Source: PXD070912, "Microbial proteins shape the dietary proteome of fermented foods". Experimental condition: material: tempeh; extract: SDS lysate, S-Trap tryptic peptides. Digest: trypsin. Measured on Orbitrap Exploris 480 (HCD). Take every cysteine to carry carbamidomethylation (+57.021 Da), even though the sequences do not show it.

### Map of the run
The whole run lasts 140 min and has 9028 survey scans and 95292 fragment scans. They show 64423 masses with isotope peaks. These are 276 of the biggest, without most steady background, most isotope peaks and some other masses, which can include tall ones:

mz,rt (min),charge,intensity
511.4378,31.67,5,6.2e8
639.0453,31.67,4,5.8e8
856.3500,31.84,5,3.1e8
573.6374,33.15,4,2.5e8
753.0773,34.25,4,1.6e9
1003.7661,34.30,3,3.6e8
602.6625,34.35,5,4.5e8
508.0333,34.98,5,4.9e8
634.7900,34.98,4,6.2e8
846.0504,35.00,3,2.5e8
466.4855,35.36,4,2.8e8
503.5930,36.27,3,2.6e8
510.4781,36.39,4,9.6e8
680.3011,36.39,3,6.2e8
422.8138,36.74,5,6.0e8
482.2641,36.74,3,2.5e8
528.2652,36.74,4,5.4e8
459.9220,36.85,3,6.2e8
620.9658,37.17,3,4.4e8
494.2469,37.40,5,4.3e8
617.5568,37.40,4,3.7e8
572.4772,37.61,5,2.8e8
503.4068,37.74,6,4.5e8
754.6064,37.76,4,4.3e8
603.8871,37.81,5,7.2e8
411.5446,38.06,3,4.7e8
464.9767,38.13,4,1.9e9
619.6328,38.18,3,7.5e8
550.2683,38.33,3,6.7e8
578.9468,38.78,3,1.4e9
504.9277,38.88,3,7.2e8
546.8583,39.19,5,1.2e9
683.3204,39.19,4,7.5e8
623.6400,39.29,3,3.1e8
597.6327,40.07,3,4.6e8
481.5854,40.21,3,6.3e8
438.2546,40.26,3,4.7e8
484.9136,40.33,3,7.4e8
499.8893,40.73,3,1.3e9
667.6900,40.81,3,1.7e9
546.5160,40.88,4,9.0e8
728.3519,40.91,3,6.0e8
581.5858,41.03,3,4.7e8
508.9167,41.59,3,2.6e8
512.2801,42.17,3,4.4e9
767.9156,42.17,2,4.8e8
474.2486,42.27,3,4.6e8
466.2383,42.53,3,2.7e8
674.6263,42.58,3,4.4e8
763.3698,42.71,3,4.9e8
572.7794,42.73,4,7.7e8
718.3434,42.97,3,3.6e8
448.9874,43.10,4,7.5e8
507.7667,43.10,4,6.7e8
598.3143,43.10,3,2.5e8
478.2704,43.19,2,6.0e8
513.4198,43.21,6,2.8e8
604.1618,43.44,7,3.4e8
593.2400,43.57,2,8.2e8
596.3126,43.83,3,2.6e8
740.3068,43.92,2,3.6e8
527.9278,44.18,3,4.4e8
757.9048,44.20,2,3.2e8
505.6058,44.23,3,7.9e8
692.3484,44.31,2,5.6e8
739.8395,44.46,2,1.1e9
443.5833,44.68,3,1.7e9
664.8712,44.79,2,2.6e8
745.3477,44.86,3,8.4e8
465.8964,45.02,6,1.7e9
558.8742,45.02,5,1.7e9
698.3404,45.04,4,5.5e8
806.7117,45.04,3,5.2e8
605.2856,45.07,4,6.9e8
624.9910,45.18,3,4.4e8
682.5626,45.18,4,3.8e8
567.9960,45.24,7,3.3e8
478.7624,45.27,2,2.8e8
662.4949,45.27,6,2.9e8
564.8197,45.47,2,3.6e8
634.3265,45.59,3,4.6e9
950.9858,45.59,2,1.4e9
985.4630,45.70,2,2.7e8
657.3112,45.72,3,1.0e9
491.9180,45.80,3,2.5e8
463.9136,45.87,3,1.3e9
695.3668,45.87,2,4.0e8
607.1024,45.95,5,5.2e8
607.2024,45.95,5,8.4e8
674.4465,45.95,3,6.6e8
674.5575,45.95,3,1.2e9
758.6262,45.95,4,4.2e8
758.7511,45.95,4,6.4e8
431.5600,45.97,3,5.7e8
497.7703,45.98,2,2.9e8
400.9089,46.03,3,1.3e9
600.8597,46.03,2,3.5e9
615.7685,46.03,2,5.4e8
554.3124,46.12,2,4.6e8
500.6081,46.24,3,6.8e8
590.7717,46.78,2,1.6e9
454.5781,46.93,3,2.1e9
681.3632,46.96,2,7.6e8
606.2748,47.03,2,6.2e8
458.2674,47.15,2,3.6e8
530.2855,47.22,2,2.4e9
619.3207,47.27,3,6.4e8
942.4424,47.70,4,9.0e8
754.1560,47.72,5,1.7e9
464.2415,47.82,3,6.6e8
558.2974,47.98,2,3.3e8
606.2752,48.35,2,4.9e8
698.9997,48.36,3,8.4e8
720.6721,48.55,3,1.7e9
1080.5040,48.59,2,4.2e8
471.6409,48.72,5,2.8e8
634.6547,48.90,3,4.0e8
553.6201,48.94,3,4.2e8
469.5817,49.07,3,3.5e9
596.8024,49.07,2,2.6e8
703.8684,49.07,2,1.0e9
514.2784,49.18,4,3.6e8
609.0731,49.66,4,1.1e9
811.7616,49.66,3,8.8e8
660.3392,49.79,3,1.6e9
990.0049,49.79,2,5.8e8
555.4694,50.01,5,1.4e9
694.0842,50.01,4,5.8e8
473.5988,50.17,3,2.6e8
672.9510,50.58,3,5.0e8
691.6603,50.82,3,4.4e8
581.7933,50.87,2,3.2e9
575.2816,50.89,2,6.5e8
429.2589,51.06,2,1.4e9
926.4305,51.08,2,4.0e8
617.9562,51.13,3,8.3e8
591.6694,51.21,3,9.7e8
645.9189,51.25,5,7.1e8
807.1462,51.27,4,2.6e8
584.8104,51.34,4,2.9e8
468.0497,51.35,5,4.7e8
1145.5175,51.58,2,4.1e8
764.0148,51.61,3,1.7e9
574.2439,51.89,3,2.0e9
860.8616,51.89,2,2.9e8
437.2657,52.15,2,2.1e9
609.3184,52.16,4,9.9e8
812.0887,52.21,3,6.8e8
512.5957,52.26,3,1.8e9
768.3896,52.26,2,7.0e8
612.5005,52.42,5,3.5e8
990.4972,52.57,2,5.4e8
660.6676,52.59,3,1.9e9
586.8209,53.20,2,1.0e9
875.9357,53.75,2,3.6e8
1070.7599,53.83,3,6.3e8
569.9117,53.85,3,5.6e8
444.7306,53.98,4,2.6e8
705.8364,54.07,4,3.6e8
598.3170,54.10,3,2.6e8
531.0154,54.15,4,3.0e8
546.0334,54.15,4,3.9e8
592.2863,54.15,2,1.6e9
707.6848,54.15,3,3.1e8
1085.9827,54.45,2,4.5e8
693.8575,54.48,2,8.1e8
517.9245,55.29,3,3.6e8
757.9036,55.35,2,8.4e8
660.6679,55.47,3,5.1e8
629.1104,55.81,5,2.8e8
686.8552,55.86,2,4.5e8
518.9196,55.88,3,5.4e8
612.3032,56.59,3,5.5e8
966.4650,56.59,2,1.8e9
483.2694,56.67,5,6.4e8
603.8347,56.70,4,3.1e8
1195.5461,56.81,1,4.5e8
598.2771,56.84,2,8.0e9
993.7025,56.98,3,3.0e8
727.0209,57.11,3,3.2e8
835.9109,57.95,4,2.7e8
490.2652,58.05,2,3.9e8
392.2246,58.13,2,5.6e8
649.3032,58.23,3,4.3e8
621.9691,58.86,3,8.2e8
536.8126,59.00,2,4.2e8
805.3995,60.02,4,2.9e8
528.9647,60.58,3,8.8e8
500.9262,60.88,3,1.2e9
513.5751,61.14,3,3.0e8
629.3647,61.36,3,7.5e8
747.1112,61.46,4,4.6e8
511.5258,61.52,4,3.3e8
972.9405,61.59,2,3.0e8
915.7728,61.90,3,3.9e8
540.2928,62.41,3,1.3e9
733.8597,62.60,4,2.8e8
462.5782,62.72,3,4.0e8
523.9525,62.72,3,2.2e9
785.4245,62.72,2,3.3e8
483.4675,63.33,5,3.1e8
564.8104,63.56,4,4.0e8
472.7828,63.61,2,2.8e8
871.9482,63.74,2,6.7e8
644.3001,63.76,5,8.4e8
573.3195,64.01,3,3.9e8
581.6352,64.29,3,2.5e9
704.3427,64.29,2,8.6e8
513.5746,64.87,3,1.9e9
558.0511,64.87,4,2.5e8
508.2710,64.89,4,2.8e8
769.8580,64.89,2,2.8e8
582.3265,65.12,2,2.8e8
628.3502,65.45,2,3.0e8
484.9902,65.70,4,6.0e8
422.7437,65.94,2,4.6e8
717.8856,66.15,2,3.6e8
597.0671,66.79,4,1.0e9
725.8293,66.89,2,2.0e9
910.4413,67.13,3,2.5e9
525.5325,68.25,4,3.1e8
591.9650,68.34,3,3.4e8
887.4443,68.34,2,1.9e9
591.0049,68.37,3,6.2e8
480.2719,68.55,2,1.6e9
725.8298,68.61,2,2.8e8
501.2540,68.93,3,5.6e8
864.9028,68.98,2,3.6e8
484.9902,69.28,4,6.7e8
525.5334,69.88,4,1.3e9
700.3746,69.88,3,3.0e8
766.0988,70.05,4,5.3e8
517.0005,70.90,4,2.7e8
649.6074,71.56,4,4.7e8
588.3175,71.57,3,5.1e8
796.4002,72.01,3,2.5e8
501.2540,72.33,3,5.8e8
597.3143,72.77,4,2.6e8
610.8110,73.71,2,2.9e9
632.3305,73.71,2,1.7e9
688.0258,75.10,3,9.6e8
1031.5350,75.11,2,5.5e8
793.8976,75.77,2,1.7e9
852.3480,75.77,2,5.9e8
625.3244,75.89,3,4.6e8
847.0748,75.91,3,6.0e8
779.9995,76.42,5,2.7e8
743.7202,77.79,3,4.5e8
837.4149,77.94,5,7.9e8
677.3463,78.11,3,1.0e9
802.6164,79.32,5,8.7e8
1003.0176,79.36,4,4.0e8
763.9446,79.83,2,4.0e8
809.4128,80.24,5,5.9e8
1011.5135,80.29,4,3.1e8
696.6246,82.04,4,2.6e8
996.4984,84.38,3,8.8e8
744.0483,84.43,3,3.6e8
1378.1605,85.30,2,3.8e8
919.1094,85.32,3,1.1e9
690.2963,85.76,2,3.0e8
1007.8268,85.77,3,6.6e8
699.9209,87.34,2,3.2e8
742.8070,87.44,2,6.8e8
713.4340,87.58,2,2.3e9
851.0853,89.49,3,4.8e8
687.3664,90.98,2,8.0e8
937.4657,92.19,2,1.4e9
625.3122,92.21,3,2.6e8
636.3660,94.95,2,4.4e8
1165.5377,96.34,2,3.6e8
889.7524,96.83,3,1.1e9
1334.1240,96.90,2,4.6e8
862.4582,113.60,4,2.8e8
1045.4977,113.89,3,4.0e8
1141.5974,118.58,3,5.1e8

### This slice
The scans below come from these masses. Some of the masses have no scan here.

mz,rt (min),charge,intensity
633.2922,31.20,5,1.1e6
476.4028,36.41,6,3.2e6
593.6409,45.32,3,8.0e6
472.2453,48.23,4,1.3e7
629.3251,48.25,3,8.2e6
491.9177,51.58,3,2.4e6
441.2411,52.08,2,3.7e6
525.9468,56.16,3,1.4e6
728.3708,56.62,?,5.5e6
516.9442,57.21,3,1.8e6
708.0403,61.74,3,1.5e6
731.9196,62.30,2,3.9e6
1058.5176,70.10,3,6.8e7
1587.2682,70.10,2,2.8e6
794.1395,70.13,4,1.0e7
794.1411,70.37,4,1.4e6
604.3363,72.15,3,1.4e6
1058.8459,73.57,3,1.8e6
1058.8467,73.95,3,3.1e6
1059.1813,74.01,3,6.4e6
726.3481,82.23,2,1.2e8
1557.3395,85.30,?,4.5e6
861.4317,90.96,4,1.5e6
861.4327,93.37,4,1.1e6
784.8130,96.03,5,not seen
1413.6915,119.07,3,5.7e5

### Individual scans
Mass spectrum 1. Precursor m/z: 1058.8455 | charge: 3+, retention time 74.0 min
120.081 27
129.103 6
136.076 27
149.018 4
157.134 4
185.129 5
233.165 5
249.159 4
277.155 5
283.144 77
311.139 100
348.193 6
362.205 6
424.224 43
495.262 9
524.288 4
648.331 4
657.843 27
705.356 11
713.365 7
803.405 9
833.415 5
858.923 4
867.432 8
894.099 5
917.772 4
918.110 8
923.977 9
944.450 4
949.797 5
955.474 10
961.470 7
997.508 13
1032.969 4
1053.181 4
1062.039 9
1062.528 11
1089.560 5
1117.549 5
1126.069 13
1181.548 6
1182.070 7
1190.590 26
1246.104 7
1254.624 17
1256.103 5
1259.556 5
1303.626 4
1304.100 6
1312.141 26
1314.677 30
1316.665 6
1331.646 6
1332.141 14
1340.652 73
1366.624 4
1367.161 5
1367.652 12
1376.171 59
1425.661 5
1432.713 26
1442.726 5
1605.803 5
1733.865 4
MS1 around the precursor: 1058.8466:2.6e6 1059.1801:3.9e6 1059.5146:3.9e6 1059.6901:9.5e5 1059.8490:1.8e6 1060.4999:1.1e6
Assignments: y3 +SQK = 362.205, y6 +GTQ = 648.331, y7 +G = 705.356, y8 +Q = 833.415, y9 +Q = 961.470, y10 +K = 1089.560, y12 +PQ = 1314.677, y12²⁺ = 657.843, y13 +Q = 1442.726, y14 +Y = 1605.803, y14²⁺ = 803.405, y15 +Q = 1733.865, y15²⁺ = 867.432, y16²⁺ +L = 923.977, y17²⁺ +F = 997.508, y18²⁺ +E = 1062.039, y19²⁺ +Q = 1126.069, y20²⁺ +E = 1190.590, y21²⁺ +Q = 1254.624, y22²⁺ +N[Deamidated] = 1312.141, y23²⁺ +G = 1340.652, y24²⁺ +A = 1376.171, y24³⁺ = 917.772, y25²⁺ +L = 1432.713, y25³⁺ = 955.474, b2 +FY = 311.139, b3 +L = 424.224, b4 +A = 495.262, y1-H2O = 129.103, y9-NH3 = 944.450, y13-NH3²⁺ = 713.365, y15-NH3²⁺ = 858.923, y19-NH3²⁺ = 1117.549, y20-NH3²⁺ = 1182.070, y21-NH3²⁺ = 1246.104, y22-NH3²⁺ = 1303.626, y23-H2O²⁺ = 1331.646, y23-NH3²⁺ = 1332.141, y24-H2O²⁺ = 1367.161, y24-NH3²⁺ = 1367.652, a2 = 283.144, precursor-NH3³⁺ = 1053.181, int(LA-CO) = 157.134, int(LA) = 185.129, int(YL-CO) = 249.159, int(YL) = 277.155, int(YLA) = 348.193, imm(F) = 120.081, imm(Y) = 136.076, y24³⁺ isotope = 918.110
Top candidate: FYLAGN[Deamidated]QEQEFLQYQPQKQQGGTQSQK 90%; or FYLAGNQ[Deamidated]EQEFLQYQPQKQQGGTQSQK 5%
These differ only in where the modification sits.

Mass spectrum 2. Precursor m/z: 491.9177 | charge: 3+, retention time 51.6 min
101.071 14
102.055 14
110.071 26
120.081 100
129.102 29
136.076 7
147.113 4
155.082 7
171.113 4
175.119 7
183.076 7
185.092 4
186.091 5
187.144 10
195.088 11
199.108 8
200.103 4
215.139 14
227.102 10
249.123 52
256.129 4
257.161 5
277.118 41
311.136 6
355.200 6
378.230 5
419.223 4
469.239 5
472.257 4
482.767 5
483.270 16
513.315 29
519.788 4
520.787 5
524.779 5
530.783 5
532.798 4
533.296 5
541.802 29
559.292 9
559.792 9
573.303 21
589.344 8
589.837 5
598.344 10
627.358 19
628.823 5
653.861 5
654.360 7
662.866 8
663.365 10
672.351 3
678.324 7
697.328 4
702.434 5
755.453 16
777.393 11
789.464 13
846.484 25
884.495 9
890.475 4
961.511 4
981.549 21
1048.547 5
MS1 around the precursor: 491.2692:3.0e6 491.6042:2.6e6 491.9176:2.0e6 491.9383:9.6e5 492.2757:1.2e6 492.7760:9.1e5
Assignments: y1 +K = 147.113, y5 = 678.324, y6 +V = 777.393, y7 +I = 890.475, y8 +A = 961.511, y9 +S = 1048.547, y9²⁺ = 524.779, y10²⁺ +P = 573.303, y1-H2O = 129.102, y8-H2O²⁺ = 472.257, y11-NH3²⁺ = 628.823, b2-H2O = 183.076, b3-H2O = 311.136, a1 = 102.055, imm(Q) = 101.071
Top candidate: EAQPSAIVDEMRK 90%
Likely also present: HGSLGFLPR/2 at m/z 492.27, with y1 = 175.119, b2 = 195.088, y5 = 589.344, y6 = 702.434, y7 = 789.464, y8 = 846.484

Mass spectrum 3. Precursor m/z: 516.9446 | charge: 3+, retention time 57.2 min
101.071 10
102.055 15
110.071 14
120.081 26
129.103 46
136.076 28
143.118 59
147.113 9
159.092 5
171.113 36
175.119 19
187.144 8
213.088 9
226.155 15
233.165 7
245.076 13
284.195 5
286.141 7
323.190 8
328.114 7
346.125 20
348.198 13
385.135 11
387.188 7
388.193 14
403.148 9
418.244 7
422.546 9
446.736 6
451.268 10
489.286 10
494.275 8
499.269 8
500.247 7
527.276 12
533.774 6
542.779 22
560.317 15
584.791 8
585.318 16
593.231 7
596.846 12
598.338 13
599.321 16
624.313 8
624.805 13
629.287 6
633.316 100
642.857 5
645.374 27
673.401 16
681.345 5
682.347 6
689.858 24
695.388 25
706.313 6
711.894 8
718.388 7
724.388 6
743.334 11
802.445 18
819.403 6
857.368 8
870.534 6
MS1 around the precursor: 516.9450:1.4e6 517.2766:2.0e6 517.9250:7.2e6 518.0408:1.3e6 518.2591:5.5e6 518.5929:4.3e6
Assignments: y1 +R = 175.119, y4 +TAA = 418.244, y6 +AA = 560.317, y7 +L = 673.401, y8 +E = 802.445, y10²⁺ +NH = 527.276, y11²⁺ +D = 584.791, y12²⁺ +P = 633.316, y12³⁺ = 422.546, y13²⁺ +L = 689.858, b2 +GI = 171.113, b3 +L = 284.195, y12-H2O²⁺ = 624.313, y12-NH3²⁺ = 624.805, y13-NH3²⁺ = 681.345, a2 = 143.118, int(PDNHE) = 593.231, int(PDNHEL) = 706.313, imm(E) = 102.055, imm(H) = 110.071
Top candidate: GILPDNHELAATAAR 99%
Likely also present: VREDENNPFYLR/3 at m/z 517.92, with y3 = 451.268, b4 = 500.247, y4 = 598.338, b5 = 629.287, y5 = 695.388, b6 = 743.334

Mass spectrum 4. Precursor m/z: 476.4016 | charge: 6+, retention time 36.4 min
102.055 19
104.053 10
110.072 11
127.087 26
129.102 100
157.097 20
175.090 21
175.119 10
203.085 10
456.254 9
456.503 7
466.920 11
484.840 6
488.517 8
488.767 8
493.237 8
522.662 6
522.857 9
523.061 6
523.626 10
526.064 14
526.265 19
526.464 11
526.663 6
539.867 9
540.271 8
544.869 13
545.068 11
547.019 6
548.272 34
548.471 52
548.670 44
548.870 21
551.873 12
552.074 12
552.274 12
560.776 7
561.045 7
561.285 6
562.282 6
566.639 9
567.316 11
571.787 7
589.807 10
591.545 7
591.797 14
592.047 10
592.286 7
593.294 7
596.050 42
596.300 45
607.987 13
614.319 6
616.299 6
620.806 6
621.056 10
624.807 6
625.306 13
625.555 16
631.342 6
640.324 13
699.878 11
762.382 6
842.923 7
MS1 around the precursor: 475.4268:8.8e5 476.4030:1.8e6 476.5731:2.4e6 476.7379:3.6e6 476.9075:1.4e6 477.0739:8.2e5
Assignments: y1 +R = 175.119, y10²⁺ = 567.316, y11²⁺ +Q = 631.342, y12²⁺ +H = 699.878, y12³⁺ = 466.920, y16²⁺ = 842.923, y16³⁺ = 562.282, y18³⁺ +PH = 640.324, b2 +GV = 157.097, a2 = 129.102, imm(E) = 102.055, imm(M) = 104.053, imm(H) = 110.072
Top candidate: GVAMNPVEHPHGGGN[Deamidated]HQHIGHASTVRR 65%; or GVAMN[Deamidated]PVEHPHGGGNHQHIGHASTVRR 5%
These differ only in where the modification sits.

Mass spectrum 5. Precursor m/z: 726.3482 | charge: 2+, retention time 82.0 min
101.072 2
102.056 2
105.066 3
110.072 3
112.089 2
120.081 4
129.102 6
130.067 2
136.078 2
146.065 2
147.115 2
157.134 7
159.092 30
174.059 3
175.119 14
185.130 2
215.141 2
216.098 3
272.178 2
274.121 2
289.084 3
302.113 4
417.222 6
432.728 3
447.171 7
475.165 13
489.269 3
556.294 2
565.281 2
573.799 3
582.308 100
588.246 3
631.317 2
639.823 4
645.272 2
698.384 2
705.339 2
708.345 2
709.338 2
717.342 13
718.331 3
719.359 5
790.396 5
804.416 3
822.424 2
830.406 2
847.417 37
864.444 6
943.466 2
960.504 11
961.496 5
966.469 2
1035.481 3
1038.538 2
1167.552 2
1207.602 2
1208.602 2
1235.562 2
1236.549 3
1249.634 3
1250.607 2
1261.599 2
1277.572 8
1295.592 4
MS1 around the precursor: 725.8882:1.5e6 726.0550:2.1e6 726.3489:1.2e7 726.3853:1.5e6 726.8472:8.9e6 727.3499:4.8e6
Assignments: y1 +R = 175.119, y4 +GGQ = 417.222, y8 = 864.444, y8²⁺ = 432.728, y9²⁺ +I = 489.269, y10²⁺ +W = 582.308, y11²⁺ +D = 639.823, b1 +[Acetyl]-M = 174.059, b2 +D = 289.084, b3 +W = 475.165, b4 +I = 588.246, b5 +G = 645.272, b8 +AYR = 1035.481, b11 +GGQ = 1277.572, y5-NH3 = 556.294, y6-NH3 = 719.359, y7-NH3 = 790.396, y8-NH3 = 847.417, y9-NH3 = 960.504, y10-NH3²⁺ = 573.799, y11-NH3 = 1261.599, y11-NH3²⁺ = 631.317, a1 = 146.065, a3 = 447.171, precursor-H2O²⁺ = 717.342, int(DW-CO) = 274.121, int(DW) = 302.113, imm(Q) = 101.072, imm(R-NH3) = 112.089, imm(Y) = 136.078, imm(W) = 159.092
Top candidate: [Acetyl]-MDWIGAYRGGQR 99%

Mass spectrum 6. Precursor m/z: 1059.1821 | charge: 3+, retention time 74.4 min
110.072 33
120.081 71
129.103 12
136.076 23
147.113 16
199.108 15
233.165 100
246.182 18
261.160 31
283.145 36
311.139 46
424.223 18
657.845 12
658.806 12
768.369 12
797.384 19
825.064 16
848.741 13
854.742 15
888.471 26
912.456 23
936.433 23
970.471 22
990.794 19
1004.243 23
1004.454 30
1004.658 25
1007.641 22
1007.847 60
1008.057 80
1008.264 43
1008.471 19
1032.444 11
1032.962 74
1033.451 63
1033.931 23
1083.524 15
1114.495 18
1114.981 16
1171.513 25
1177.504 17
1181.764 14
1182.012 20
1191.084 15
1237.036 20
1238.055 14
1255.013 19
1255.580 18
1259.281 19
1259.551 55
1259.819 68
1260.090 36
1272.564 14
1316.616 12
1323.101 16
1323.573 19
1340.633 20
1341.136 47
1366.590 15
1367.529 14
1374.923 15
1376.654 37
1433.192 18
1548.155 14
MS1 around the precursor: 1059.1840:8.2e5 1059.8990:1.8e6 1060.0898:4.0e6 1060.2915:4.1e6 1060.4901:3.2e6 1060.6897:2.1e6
Assignments: y1 +K = 147.113, y12²⁺ = 657.845, y20²⁺ = 1191.084, y23²⁺ +GN[Deamidated]Q = 1341.136, y24²⁺ +A = 1376.654, y25²⁺ +L = 1433.192, b2 +FY = 311.139, b3 +L = 424.223, y1-H2O = 129.103, b21-H2O²⁺ = 1255.580, a2 = 283.145, imm(F) = 120.081, imm(Y) = 136.076
Top candidate: FYLAGN[Deamidated]QEQEFLQ[Deamidated]YQPQKQQGGTQSQK 10%; or FYLAGN[Deamidated]QEQEFLQYQ[Deamidated]PQKQQGGTQSQK 10%; or FYLAGN[Deamidated]QEQ[Deamidated]EFLQYQPQKQQGGTQSQK 10%; or FYLAGNQ[Deamidated]EQEFLQ[Deamidated]YQPQKQQGGTQSQK 5%
These differ only in where the modification sits.

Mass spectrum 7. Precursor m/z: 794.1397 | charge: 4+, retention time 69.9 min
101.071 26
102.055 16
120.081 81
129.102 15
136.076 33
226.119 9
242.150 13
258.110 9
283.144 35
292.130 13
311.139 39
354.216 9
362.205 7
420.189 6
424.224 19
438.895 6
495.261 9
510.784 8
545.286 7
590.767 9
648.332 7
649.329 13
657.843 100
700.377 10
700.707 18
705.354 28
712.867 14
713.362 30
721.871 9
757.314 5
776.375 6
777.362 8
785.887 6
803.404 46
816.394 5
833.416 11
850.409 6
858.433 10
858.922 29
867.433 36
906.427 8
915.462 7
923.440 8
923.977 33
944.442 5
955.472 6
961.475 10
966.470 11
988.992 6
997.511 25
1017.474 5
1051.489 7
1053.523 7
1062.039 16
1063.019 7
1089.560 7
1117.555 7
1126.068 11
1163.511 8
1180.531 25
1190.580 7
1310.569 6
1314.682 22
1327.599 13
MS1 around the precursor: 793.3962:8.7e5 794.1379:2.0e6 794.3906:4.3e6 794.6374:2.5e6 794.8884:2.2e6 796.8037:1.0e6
Relative to scan 1, this peptide measures about 0.98 Da lighter. Recurring here: scan 1's y12²⁺, y14²⁺, y15²⁺, y16²⁺, y17²⁺, y18²⁺, y19²⁺ and y20²⁺.
Assignments: y3 +SQK = 362.205, y6 +GTQ = 648.332, y7 +G = 705.354, y8 +Q = 833.416, y9 +Q = 961.475, y10 +K = 1089.560, y10²⁺ = 545.286, y12 +PQ = 1314.682, y12²⁺ = 657.843, y12³⁺ = 438.895, y13²⁺ +Q = 721.871, y14²⁺ +Y = 803.404, y15²⁺ +Q = 867.433, y16²⁺ +L = 923.977, y17²⁺ +F = 997.511, y18²⁺ +E = 1062.039, y19²⁺ +Q = 1126.068, y20²⁺ +E = 1190.580, b2 +FY = 311.139, b3 +L = 424.224, b4 +A = 495.261, b9 = 1051.489, b10 +E = 1180.531, b11 +F = 1327.599, y1-H2O = 129.102, y8-NH3 = 816.394, y9-NH3 = 944.442, y12-NH3²⁺ = 649.329, y13-H2O²⁺ = 712.867, y13-NH3²⁺ = 713.362, y15-H2O²⁺ = 858.433, y15-NH3²⁺ = 858.922, y16-NH3²⁺ = 915.462, y17-NH3²⁺ = 988.992, y18-NH3²⁺ = 1053.523, y19-NH3²⁺ = 1117.555, b7-H2O = 776.375, b7-NH3 = 777.362, b10-NH3 = 1163.511, b11-NH3 = 1310.569, a2 = 283.144, int(QP) = 226.119, int(LQ) = 242.150, int(QE) = 258.110, int(QY) = 292.130, int(PQK) = 354.216, int(QYQ) = 420.189, imm(Q) = 101.071, imm(E) = 102.055, imm(F) = 120.081, imm(Y) = 136.076
Top candidate: FYLAGNQEQEFLQYQPQKQQGGTQSQK 99%

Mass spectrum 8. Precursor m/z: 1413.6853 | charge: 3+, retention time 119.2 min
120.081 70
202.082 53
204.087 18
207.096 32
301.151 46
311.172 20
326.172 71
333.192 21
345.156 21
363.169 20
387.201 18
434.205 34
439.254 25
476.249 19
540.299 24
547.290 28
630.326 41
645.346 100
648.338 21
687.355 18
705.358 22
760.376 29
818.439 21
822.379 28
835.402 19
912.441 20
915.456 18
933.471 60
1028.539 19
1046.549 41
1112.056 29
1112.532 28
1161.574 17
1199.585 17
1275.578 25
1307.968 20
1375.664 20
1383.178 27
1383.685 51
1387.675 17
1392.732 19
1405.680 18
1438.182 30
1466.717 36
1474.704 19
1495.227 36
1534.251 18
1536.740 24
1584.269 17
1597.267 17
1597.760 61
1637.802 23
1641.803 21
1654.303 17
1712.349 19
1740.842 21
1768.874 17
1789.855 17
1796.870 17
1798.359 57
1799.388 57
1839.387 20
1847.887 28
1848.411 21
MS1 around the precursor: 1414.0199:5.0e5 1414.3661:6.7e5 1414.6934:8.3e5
Assignments: y2 +WK = 333.192, y4 +VD = 547.290, y17 = 1789.855, y26²⁺ = 1383.178, y32²⁺ = 1740.842, b2 +SN = 202.082, b3 +V = 301.151, b13 = 1474.704, imm(F) = 120.081, y26²⁺ isotope = 1383.685
Top candidate: SNVFDPVSLDVWDPLEGFPFSTANAGESSAIANTRVDWK 60%

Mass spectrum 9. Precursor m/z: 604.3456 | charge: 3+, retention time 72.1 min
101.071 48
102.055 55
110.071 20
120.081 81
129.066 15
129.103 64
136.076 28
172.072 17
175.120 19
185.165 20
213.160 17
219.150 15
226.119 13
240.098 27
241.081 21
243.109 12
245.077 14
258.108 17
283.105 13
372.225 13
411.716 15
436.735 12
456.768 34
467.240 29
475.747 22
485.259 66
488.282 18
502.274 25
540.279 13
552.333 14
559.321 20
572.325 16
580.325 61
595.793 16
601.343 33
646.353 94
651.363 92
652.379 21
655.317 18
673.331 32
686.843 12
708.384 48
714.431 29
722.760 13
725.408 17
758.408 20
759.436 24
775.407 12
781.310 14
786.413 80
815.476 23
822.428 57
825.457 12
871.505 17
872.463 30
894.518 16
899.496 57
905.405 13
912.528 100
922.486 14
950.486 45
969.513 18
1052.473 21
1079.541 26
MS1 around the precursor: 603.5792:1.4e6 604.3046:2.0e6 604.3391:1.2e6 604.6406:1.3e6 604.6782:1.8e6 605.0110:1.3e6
Assignments: y1 +R = 175.120, y4 +VNN = 502.274, y5 +V = 601.343, y6 +L = 714.431, y7 +T = 815.476, y8 +P = 912.528, y8²⁺ = 456.768, b7 = 673.331, b8 +I = 786.413, b9 +L = 899.496, y8-H2O = 894.518, b7-H2O = 655.317, a9 = 871.505
Top candidate: GSRGDVTILPTLVVNNR 99%

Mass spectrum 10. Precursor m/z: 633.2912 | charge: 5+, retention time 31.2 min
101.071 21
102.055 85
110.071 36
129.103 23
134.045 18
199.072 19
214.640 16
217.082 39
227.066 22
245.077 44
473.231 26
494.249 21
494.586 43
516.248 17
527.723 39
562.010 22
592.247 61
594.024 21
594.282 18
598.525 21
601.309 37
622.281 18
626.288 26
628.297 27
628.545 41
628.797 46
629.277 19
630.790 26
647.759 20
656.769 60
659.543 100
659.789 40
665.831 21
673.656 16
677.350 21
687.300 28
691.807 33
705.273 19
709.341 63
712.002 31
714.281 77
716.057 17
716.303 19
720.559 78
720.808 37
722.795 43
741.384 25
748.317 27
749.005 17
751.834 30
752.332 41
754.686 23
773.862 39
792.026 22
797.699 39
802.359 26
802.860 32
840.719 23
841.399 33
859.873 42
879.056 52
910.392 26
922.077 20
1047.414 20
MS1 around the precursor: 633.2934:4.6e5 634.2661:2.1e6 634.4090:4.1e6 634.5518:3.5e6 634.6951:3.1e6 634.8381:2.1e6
Assignments: y7 = 841.399, y13²⁺ = 751.834, y14²⁺ +T = 802.359, y15²⁺ +D = 859.873, y16²⁺ +T = 910.392, b2 +EN[Deamidated] = 245.077, b24³⁺ = 840.719, y1-H2O = 129.103, b2-H2O = 227.066, a1 = 102.055, a2 = 217.082, imm(H) = 110.071, y13²⁺ isotope = 752.332, y14²⁺ isotope = 802.860
Top candidate: EN[Deamidated]KHTTIAASTSTTDTSDANHHPTTEHEK 60%; or ENKHTTIAASTSTTDTSDANHHPTTEHEK picked at isotope +1 10%
Either deamidation, or the instrument picked a heavier isotope.

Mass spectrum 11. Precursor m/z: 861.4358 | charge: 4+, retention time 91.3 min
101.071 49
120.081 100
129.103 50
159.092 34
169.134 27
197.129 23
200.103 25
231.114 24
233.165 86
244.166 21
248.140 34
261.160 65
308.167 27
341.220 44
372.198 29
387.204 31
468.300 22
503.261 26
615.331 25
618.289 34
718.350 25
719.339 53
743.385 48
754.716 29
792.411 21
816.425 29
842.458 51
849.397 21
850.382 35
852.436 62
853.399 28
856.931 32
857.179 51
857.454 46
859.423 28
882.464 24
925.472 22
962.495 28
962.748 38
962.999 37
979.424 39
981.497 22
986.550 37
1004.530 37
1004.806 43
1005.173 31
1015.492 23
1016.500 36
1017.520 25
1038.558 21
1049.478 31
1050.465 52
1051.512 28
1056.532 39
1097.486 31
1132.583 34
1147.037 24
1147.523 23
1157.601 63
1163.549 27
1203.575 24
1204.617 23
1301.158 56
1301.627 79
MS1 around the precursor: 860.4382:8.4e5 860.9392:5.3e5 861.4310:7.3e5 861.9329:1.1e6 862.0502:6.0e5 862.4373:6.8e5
Assignments: y5 = 503.261, y6 +N[Deamidated] = 618.289, y7 +T = 719.339, y8 +M = 850.382, y9 +E = 979.424, y10 +A = 1050.465, y11 +I = 1163.549, y29³⁺ = 1056.532, b13²⁺ = 743.385, precursor-H2O⁴⁺ = 856.931, precursor-NH3⁴⁺ = 857.179, imm(Q) = 101.071, imm(F) = 120.081
Top candidate: KFGVTDFVNPKDHNKPVQEVIAEMTN[Deamidated]GGVDR 40%

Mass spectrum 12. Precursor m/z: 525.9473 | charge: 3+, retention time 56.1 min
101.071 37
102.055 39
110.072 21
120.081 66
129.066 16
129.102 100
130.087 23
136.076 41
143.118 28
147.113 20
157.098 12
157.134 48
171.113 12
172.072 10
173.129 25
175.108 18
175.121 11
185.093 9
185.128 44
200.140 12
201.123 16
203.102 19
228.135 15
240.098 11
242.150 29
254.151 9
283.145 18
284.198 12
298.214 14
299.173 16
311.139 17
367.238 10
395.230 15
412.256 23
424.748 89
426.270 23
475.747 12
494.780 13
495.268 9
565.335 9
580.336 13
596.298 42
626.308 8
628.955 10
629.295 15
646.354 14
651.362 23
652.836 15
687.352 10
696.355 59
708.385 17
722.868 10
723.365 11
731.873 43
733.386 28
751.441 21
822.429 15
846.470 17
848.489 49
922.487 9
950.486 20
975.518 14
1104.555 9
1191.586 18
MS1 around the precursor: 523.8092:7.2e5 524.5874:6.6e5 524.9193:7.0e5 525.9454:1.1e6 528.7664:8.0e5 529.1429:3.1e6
Assignments: y1 +R = 175.121, y5 = 646.354, y6 +S = 733.386, y7 +L = 846.470, y8 +E = 975.518, y9 +E = 1104.555, y10 +S = 1191.586, y10²⁺ = 596.298, y11²⁺ +L = 652.836, y12²⁺ +S = 696.355, y13²⁺ +A = 731.873, b2 +IA = 185.128, y12-H2O²⁺ = 687.352, y13-H2O²⁺ = 722.868, y13-NH3²⁺ = 723.365, b3-H2O = 254.151, b4-H2O = 367.238, a2 = 157.134, imm(E) = 102.055
Top candidate: IASLSEELSVEKDR 99%

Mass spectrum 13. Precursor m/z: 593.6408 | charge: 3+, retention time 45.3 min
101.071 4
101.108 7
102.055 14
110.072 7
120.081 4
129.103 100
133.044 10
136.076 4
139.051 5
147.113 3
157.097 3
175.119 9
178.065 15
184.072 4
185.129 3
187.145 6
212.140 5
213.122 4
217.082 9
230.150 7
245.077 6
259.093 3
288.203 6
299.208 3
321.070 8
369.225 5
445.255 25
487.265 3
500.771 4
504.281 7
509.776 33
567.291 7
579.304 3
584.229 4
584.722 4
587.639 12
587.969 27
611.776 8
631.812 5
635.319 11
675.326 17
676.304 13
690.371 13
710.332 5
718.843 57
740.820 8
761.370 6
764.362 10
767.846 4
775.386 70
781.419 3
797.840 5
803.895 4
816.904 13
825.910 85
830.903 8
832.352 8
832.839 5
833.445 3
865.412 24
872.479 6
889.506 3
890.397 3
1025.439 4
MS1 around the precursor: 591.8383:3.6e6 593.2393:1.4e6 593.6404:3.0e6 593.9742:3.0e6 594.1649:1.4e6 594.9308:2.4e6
Assignments: y1 +R = 175.119, y7 = 889.506, y7²⁺ = 445.255, y8²⁺ +E = 509.776, y9²⁺ +D = 567.291, y10²⁺ +E = 631.812, y11²⁺ +S = 675.326, y12²⁺ +S = 718.843, y13²⁺ +I = 775.386, y14²⁺ +T = 825.910, b2 +KT = 230.150, b7 = 761.370, y7-NH3 = 872.479, y8-H2O²⁺ = 500.771, y12-NH3²⁺ = 710.332, y14-H2O²⁺ = 816.904, b2-H2O = 212.140, b2-NH3 = 213.122, a1 = 101.108, precursor-H2O³⁺ = 587.639, precursor-NH3³⁺ = 587.969, int(SE) = 217.082, int(ED) = 245.077, imm(E) = 102.055, imm(F) = 120.081
Top candidate: KTISSEDEPFNLRSR 99%

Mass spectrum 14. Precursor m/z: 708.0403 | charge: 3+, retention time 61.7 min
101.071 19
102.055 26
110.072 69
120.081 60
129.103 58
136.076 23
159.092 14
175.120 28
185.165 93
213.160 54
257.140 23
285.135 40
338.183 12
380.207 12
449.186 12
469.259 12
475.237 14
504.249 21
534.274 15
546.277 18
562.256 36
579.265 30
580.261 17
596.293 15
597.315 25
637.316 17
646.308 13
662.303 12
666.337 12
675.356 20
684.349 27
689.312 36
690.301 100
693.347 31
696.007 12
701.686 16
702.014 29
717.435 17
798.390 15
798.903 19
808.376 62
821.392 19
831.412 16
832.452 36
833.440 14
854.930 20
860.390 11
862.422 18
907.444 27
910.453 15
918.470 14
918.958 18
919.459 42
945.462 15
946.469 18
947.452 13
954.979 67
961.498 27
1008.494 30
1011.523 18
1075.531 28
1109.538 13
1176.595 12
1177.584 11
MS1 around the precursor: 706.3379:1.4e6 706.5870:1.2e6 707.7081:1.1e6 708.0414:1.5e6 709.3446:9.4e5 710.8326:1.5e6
Assignments: -
Top candidate: no reliable match

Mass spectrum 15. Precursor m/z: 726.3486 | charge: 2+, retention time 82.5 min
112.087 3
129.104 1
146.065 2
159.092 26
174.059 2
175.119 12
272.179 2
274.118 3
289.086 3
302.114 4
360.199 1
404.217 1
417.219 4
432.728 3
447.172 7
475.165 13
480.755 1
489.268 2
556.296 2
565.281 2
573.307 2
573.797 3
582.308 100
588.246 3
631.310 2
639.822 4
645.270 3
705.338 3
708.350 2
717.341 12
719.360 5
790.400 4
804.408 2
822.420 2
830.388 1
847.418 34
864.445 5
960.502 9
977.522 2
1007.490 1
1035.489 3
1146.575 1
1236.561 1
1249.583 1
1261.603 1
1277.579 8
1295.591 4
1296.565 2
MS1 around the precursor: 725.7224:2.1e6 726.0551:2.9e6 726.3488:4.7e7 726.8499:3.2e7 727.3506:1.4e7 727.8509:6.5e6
Same precursor as scan 5 and at about the same time. Shared peaks include that scan's b11, y1, y4, y8, y8²⁺, y9²⁺, y10²⁺ and y11²⁺.
Assignments: y1 +R = 175.119, y3 +GQ = 360.199, y4 +G = 417.219, y7²⁺ +AYR = 404.217, y8 +G = 864.445, y8²⁺ = 432.728, y9 +I = 977.522, y9²⁺ = 489.268, y10²⁺ +W = 582.308, y11²⁺ +D = 639.822, b1 +[Acetyl]-M = 174.059, b2 +D = 289.086, b3 +W = 475.165, b4 +I = 588.246, b5 +G = 645.270, b8 +AYR = 1035.489, b11 +GGQ = 1277.579, y5-NH3 = 556.296, y6-NH3 = 719.360, y7-NH3 = 790.400, y8-NH3 = 847.418, y9-NH3 = 960.502, y9-NH3²⁺ = 480.755, y10-NH3 = 1146.575, y10-NH3²⁺ = 573.797, y11-NH3 = 1261.603, y11-NH3²⁺ = 631.310, a1 = 146.065, a3 = 447.172, a11 = 1249.583, precursor-H2O²⁺ = 717.341, int(DW-CO) = 274.118, int(DW) = 302.114, imm(R-NH3) = 112.087, imm(W) = 159.092
Top candidate: [Acetyl]-MDWIGAYRGGQR 99%

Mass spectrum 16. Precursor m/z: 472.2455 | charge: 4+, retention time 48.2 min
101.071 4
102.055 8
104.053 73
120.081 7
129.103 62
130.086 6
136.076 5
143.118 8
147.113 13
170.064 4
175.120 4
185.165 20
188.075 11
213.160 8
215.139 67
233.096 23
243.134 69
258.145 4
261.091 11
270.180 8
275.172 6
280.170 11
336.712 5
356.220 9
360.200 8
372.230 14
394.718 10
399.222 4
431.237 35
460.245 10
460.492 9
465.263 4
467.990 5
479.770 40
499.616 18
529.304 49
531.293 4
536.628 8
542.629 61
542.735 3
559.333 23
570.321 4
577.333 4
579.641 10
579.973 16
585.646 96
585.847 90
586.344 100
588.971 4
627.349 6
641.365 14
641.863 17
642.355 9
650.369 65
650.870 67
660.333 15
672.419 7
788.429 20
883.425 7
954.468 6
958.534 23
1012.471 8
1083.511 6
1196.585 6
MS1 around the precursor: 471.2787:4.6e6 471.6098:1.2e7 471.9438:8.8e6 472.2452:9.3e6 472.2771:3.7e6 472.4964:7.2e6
Assignments: y1 +R = 175.120, y3 +AN = 360.200, y4 +A = 431.237, y5 +K = 559.333, y5²⁺ = 280.170, y6 +L = 672.419, y6²⁺ = 336.712, y7²⁺ +A = 372.230, y9²⁺ +AD = 465.263, y13²⁺ = 627.349, y15³⁺ +SR = 499.616, y16³⁺ +E = 542.629, y17³⁺ +E = 585.646, b2 +ME = 261.091, a2 = 233.096, precursor-NH3⁴⁺ = 467.990, imm(E) = 102.055, imm(M) = 104.053
Top candidate: MEESRPGAVADALKAANR 99%

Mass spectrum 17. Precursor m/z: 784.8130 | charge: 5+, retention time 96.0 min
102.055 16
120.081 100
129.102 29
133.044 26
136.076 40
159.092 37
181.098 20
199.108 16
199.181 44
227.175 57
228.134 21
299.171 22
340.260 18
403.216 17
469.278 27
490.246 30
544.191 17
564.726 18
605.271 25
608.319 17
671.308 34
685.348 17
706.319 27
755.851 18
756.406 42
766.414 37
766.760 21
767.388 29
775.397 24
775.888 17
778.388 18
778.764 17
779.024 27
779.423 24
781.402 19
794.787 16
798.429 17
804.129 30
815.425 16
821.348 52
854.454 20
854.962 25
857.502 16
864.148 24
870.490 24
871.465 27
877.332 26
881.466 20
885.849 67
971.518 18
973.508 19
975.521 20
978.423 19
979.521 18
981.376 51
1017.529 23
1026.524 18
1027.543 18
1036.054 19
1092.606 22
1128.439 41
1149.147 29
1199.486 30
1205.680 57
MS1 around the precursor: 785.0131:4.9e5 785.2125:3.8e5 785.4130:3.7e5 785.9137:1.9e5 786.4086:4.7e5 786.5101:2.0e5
Assignments: y3 +PMR = 403.216, y4 +S = 490.246, y5 +D = 605.271, y6 +T = 706.319, y7 +D = 821.348, y8 +C = 981.376, y9 +F = 1128.439, y9²⁺ = 564.726, y10 +A = 1199.486, y13²⁺ +PTI = 755.851, b2 +LL = 227.175, b3 +I = 340.260, b21²⁺ = 1149.147, b21³⁺ = 766.414, b22²⁺ +I = 1205.680, b22³⁺ = 804.129, a2 = 199.181, precursor-NH3⁵⁺ = 781.402, int(PT-H2O) = 181.098, int(PT) = 199.108, int(NI) = 228.134, imm(E) = 102.055, imm(F) = 120.081, imm(C(cam)) = 133.044
Top candidate: LLILTDPRTDHQPIKEAALGNIPTIAFCDTDSPMR 90%

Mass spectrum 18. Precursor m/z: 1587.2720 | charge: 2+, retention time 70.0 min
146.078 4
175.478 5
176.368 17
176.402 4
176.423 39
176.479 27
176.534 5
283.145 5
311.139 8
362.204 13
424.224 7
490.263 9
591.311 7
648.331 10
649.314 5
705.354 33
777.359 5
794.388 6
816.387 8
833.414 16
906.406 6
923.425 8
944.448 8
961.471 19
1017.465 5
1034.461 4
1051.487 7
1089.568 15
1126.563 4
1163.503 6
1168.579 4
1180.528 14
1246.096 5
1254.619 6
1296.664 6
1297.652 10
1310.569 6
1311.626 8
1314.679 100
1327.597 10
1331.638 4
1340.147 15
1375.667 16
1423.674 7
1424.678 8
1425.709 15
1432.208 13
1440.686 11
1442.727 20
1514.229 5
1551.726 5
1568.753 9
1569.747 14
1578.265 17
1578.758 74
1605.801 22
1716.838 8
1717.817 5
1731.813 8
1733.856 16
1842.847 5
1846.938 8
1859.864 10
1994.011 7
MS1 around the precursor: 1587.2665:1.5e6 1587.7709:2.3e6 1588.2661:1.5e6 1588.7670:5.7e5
The same neutral mass as scan 7, at another charge and at about the same time. Shared peaks include that scan's b11, y3, y6, y7, y8, y9, y10 and y12.
Assignments: y3 +SQK = 362.204, y4 +Q = 490.263, y5 +T = 591.311, y6 +G = 648.331, y7 +G = 705.354, y8 +Q = 833.414, y9 +Q = 961.471, y10 +K = 1089.568, y12 +PQ = 1314.679, y13 +Q = 1442.727, y14 +Y = 1605.801, y15 +Q = 1733.856, y16 +L = 1846.938, y17 +F = 1994.011, y21²⁺ = 1254.619, y22²⁺ +N = 1311.626, y23²⁺ +G = 1340.147, y24²⁺ +A = 1375.667, y25²⁺ +L = 1432.208, b2 +FY = 311.139, b3 +L = 424.224, b7 = 794.388, b8 +E = 923.425, b9 +Q = 1051.487, b10 +E = 1180.528, b11 +F = 1327.597, b12 +L = 1440.686, b13 +Q = 1568.753, b14 +Y = 1731.813, b15 +Q = 1859.864, b26²⁺ = 1514.229, y8-NH3 = 816.387, y9-NH3 = 944.448, y12-H2O = 1296.664, y12-NH3 = 1297.652, y13-NH3 = 1425.709, y15-NH3 = 1716.838, y21-NH3²⁺ = 1246.096, y23-NH3²⁺ = 1331.638, b7-NH3 = 777.359, b8-NH3 = 906.406, b9-NH3 = 1034.461, b10-NH3 = 1163.503, b11-NH3 = 1310.569, b13-NH3 = 1551.726, b15-NH3 = 1842.847, a2 = 283.145, precursor-H2O²⁺ = 1578.265, precursor-NH3²⁺ = 1578.758, b13 isotope = 1569.747
Top candidate: FYLAGNQEQEFLQYQPQKQQGGTQSQK 99%

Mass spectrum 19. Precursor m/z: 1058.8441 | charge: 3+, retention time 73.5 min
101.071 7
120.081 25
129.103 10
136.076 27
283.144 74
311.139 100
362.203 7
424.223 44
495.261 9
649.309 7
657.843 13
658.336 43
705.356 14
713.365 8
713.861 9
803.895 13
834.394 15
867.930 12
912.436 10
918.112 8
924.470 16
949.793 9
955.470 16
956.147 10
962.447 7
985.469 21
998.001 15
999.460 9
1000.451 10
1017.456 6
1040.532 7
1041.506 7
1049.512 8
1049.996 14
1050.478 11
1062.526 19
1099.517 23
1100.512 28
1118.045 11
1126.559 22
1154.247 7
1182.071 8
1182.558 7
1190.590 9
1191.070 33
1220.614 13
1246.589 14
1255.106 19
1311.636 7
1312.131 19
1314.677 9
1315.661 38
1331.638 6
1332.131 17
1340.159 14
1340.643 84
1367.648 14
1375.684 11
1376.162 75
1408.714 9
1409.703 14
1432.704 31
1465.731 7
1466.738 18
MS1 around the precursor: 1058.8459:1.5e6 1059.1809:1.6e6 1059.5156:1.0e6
Same precursor as scan 1 and at about the same time. A modification may sit on another residue here, which would move the fragments between the two sites. Recurring here: that scan's b4, y3, y7, y22²⁺, y23²⁺, y24²⁺, y25²⁺ and y25³⁺.
Assignments: y3 +SQK = 362.203, y7 = 705.356, y8 +Q[Deamidated] = 834.394, y9 +Q = 962.447, y12 +PQK = 1315.661, y12²⁺ = 658.336, y14²⁺ +YQ = 803.895, y15²⁺ +Q = 867.930, y16²⁺ +L = 924.470, y17²⁺ +F = 998.001, y18²⁺ +E = 1062.526, y19²⁺ +Q = 1126.559, y20²⁺ +E = 1191.070, y21²⁺ +Q = 1255.106, y22²⁺ +N = 1312.131, y23²⁺ +G = 1340.643, y24²⁺ +A = 1376.162, y25²⁺ +L = 1432.704, y25³⁺ = 955.470, b2 +FY = 311.139, b3 +L = 424.223, b4 +A = 495.261, y1-H2O = 129.103, y13-H2O²⁺ = 713.365, y13-NH3²⁺ = 713.861, y19-NH3²⁺ = 1118.045, y20-H2O²⁺ = 1182.071, y20-NH3²⁺ = 1182.558, y21-NH3²⁺ = 1246.589, y23-H2O²⁺ = 1331.638, y23-NH3²⁺ = 1332.131, y24-NH3²⁺ = 1367.648, b6-NH3 = 649.309, a2 = 283.144, imm(Q) = 101.071, imm(F) = 120.081, imm(Y) = 136.076
Top candidate: FYLAGNQEQEFLQYQPQKQQ[Deamidated]GGTQSQK 90%

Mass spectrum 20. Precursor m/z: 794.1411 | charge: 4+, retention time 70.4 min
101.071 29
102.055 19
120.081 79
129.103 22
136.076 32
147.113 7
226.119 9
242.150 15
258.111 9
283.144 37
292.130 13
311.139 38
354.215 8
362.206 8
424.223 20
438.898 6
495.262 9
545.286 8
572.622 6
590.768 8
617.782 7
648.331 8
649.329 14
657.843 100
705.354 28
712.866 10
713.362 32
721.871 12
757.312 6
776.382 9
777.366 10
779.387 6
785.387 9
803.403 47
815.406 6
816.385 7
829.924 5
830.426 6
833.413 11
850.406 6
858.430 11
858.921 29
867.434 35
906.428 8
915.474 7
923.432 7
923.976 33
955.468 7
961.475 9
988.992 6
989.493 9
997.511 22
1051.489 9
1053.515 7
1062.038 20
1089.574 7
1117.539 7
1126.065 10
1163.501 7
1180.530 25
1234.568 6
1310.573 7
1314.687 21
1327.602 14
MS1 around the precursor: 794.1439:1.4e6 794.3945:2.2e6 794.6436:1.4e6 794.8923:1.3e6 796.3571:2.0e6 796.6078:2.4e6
The same precursor as scan 7 and at about the same time. Shared peaks include that scan's y12³⁺, y13²⁺, y14²⁺, y15²⁺, y16²⁺, y17²⁺, y18²⁺ and y19²⁺.
Assignments: y1 +K = 147.113, y3 +SQ = 362.206, y6 +GTQ = 648.331, y7 +G = 705.354, y8 +Q = 833.413, y9 +Q = 961.475, y10 +K = 1089.574, y10²⁺ = 545.286, y12 +PQ = 1314.687, y12²⁺ = 657.843, y12³⁺ = 438.898, y13²⁺ +Q = 721.871, y14²⁺ +Y = 803.403, y15²⁺ +Q = 867.434, y16²⁺ +L = 923.976, y17²⁺ +F = 997.511, y18²⁺ +E = 1062.038, y19²⁺ +Q = 1126.065, b2 +FY = 311.139, b3 +L = 424.223, b4 +A = 495.262, b8 = 923.432, b9 +Q = 1051.489, b10 +E = 1180.530, b11 +F = 1327.602, y1-H2O = 129.103, y8-H2O = 815.406, y8-NH3 = 816.385, y12-NH3²⁺ = 649.329, y13-H2O²⁺ = 712.866, y13-NH3²⁺ = 713.362, y15-H2O²⁺ = 858.430, y15-NH3²⁺ = 858.921, y17-NH3²⁺ = 988.992, y18-NH3²⁺ = 1053.515, y19-NH3²⁺ = 1117.539, b7-H2O = 776.382, b7-NH3 = 777.366, b10-NH3 = 1163.501, b11-NH3 = 1310.573, a2 = 283.144, int(QP) = 226.119, int(LQ) = 242.150, int(QE) = 258.111, int(QY) = 292.130, int(PQK) = 354.215, imm(Q) = 101.071, imm(E) = 102.055, imm(F) = 120.081, imm(Y) = 136.076, y17-NH3²⁺ isotope = 989.493
Top candidate: FYLAGNQEQEFLQYQPQKQQGGTQSQK 99%

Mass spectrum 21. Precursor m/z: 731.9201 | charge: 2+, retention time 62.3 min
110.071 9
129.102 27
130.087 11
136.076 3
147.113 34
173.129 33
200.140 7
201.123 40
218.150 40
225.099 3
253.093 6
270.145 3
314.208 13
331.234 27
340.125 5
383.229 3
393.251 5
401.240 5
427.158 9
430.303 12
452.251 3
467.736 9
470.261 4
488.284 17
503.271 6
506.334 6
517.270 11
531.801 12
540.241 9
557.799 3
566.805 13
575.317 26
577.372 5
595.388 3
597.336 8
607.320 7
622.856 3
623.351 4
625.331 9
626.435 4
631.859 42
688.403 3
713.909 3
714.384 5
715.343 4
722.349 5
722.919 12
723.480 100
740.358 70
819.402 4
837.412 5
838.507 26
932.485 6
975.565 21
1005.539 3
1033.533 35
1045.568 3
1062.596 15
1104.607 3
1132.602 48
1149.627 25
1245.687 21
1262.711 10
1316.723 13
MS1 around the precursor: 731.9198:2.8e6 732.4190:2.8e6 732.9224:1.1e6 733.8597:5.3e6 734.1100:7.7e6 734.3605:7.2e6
Assignments: y1 +K = 147.113, y2 +A = 218.150, y3 +L = 331.234, y4 +V = 430.303, y7 +PPV = 723.480, y8 +D = 838.507, y9 +H = 975.565, y9²⁺ = 488.284, y10 +S = 1062.596, y10²⁺ = 531.801, y11 +S = 1149.627, y11²⁺ = 575.317, y12 +L = 1262.711, y12²⁺ = 631.859, y13²⁺ +I = 688.403, b2 +SI = 201.123, b3 +L = 314.208, b4 +S = 401.240, b6 +SH = 625.331, b7 +D = 740.358, b8 +P = 837.412, b9²⁺ +P = 467.736, b10 +V = 1033.533, b10²⁺ = 517.270, b11 +V = 1132.602, b11²⁺ = 566.805, b12 +L = 1245.687, b12²⁺ = 623.351, b13 +A = 1316.723, y1-H2O = 129.102, y1-NH3 = 130.087, y2-H2O = 200.140, y10-NH3 = 1045.568, y12-H2O²⁺ = 622.856, b4-H2O = 383.229, b5-H2O = 470.261, b6-H2O = 607.320, b7-H2O = 722.349, b8-H2O = 819.402, b11-H2O²⁺ = 557.799, a2 = 173.129, a6 = 597.336, a10 = 1005.539, a11 = 1104.607, precursor-H2O²⁺ = 722.919, int(SH) = 225.099, int(HD) = 253.093, int(SHD) = 340.125, int(PPVV) = 393.251, int(SSHD) = 427.158, int(PPVVL) = 506.334, int(PPVVLA) = 577.372, imm(H) = 110.071
Top candidate: SILSSHDPPVVLAK 99%

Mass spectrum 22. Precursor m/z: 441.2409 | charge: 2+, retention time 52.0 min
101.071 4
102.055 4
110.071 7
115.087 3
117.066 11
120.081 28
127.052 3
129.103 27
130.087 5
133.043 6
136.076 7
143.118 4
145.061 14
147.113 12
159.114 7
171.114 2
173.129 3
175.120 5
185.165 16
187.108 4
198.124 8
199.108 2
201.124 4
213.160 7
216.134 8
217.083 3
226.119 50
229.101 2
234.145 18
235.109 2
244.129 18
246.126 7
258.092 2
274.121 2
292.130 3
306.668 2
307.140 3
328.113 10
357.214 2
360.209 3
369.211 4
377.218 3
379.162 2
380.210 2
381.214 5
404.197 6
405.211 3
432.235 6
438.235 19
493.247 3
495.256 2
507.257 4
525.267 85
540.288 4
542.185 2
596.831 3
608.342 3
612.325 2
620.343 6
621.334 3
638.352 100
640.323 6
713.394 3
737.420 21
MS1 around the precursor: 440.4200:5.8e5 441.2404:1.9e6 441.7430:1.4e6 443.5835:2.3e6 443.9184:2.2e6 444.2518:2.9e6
Assignments: y1 +K = 147.113, y2 +S = 234.145, y3 +F = 381.214, y4 +G = 438.235, y5 +S = 525.267, y6 +L = 638.352, y7 +V = 737.420, y7²⁺ = 369.211, b2 +GS = 145.061, b3 +V = 244.129, b4 +L = 357.214, y1-H2O = 129.103, y1-NH3 = 130.087, y5-H2O = 507.257, y6-H2O = 620.343, y7-H2O²⁺ = 360.209, b2-H2O = 127.052, b3-H2O = 226.119, a2 = 117.066, a3 = 216.134, precursor-H2O²⁺ = 432.235, int(SV-CO) = 159.114, int(LS-CO) = 173.129, int(VL-CO) = 185.165, int(SV) = 187.108, int(LS) = 201.124, int(VL) = 213.160, int(FS) = 235.109, int(SGF-H2O) = 274.121, int(SGF) = 292.130, int(SGFS) = 379.162, int(LSGF) = 405.211, imm(F) = 120.081
Top candidate: GSVLSGFSK 99%

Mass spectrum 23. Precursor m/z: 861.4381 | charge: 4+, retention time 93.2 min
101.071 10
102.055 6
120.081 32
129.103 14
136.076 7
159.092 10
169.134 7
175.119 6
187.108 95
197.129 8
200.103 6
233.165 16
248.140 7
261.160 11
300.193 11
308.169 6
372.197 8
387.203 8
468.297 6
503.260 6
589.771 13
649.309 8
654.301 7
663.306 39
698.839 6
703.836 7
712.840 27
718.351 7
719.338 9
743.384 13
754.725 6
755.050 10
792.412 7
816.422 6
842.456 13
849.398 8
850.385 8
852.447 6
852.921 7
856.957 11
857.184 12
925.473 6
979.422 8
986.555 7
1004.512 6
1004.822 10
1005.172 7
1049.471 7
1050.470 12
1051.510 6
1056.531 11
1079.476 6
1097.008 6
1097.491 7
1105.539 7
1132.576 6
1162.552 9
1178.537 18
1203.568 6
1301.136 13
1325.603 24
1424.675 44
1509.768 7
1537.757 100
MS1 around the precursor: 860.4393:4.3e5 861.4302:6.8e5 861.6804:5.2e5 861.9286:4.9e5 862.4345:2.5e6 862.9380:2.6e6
Assignments: y1 +R = 175.119, y5 = 503.260, y7 +TN[Deamidated] = 719.338, y8 +M = 850.385, y9 +E = 979.422, y10 +A = 1050.470, y20²⁺ = 1105.539, y27³⁺ = 1004.512, y29³⁺ +GV = 1056.531, b13²⁺ = 743.384, y3-NH3 = 372.197, y20-NH3²⁺ = 1097.008, precursor-NH3⁴⁺ = 857.184, imm(Q) = 101.071, imm(E) = 102.055, imm(F) = 120.081
Top candidate: KFGVTDFVNPKDHNKPVQEVIAEMTN[Deamidated]GGVDR 40%

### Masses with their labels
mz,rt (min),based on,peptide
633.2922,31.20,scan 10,EN[Deamidated]KHTTIAASTSTTDTSDANHHPTTEHEK (uncertain)
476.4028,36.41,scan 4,GVAMNPVEHPHGGGN[Deamidated]HQHIGHASTVRR (uncertain)
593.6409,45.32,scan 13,KTISSEDEPFNLRSR
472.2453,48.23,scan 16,MEESRPGAVADALKAANR
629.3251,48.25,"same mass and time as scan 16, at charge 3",MEESRPGAVADALKAANR
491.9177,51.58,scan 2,EAQPSAIVDEMRK
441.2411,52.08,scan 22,GSVLSGFSK
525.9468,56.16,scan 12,IASLSEELSVEKDR
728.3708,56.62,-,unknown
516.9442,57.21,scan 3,GILPDNHELAATAAR
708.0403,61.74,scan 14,unknown
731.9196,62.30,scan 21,SILSSHDPPVVLAK
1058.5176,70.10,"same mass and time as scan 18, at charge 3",FYLAGNQEQEFLQYQPQKQQGGTQSQK
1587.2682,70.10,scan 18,FYLAGNQEQEFLQYQPQKQQGGTQSQK
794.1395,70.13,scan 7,FYLAGNQEQEFLQYQPQKQQGGTQSQK
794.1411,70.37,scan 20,FYLAGNQEQEFLQYQPQKQQGGTQSQK
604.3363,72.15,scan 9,GSRGDVTILPTLVVNNR
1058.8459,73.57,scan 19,FYLAGNQEQEFLQYQPQKQQ[Deamidated]GGTQSQK
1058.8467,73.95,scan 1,FYLAGN[Deamidated]QEQEFLQYQPQKQQGGTQSQK (site uncertain)
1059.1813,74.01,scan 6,FYLAGN[Deamidated]QEQEFLQ[Deamidated]YQPQKQQGGTQSQK (only a guess)
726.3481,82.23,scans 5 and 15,[Acetyl]-MDWIGAYRGGQR
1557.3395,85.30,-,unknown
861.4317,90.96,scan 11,KFGVTDFVNPKDHNKPVQEVIAEMTN[Deamidated]GGVDR (only a guess)
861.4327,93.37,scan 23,KFGVTDFVNPKDHNKPVQEVIAEMTN[Deamidated]GGVDR (only a guess)
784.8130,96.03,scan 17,LLILTDPRTDHQPIKEAALGNIPTIAFCDTDSPMR
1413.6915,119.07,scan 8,SNVFDPVSLDVWDPLEGFPFSTANAGESSAIANTRVDWK (uncertain)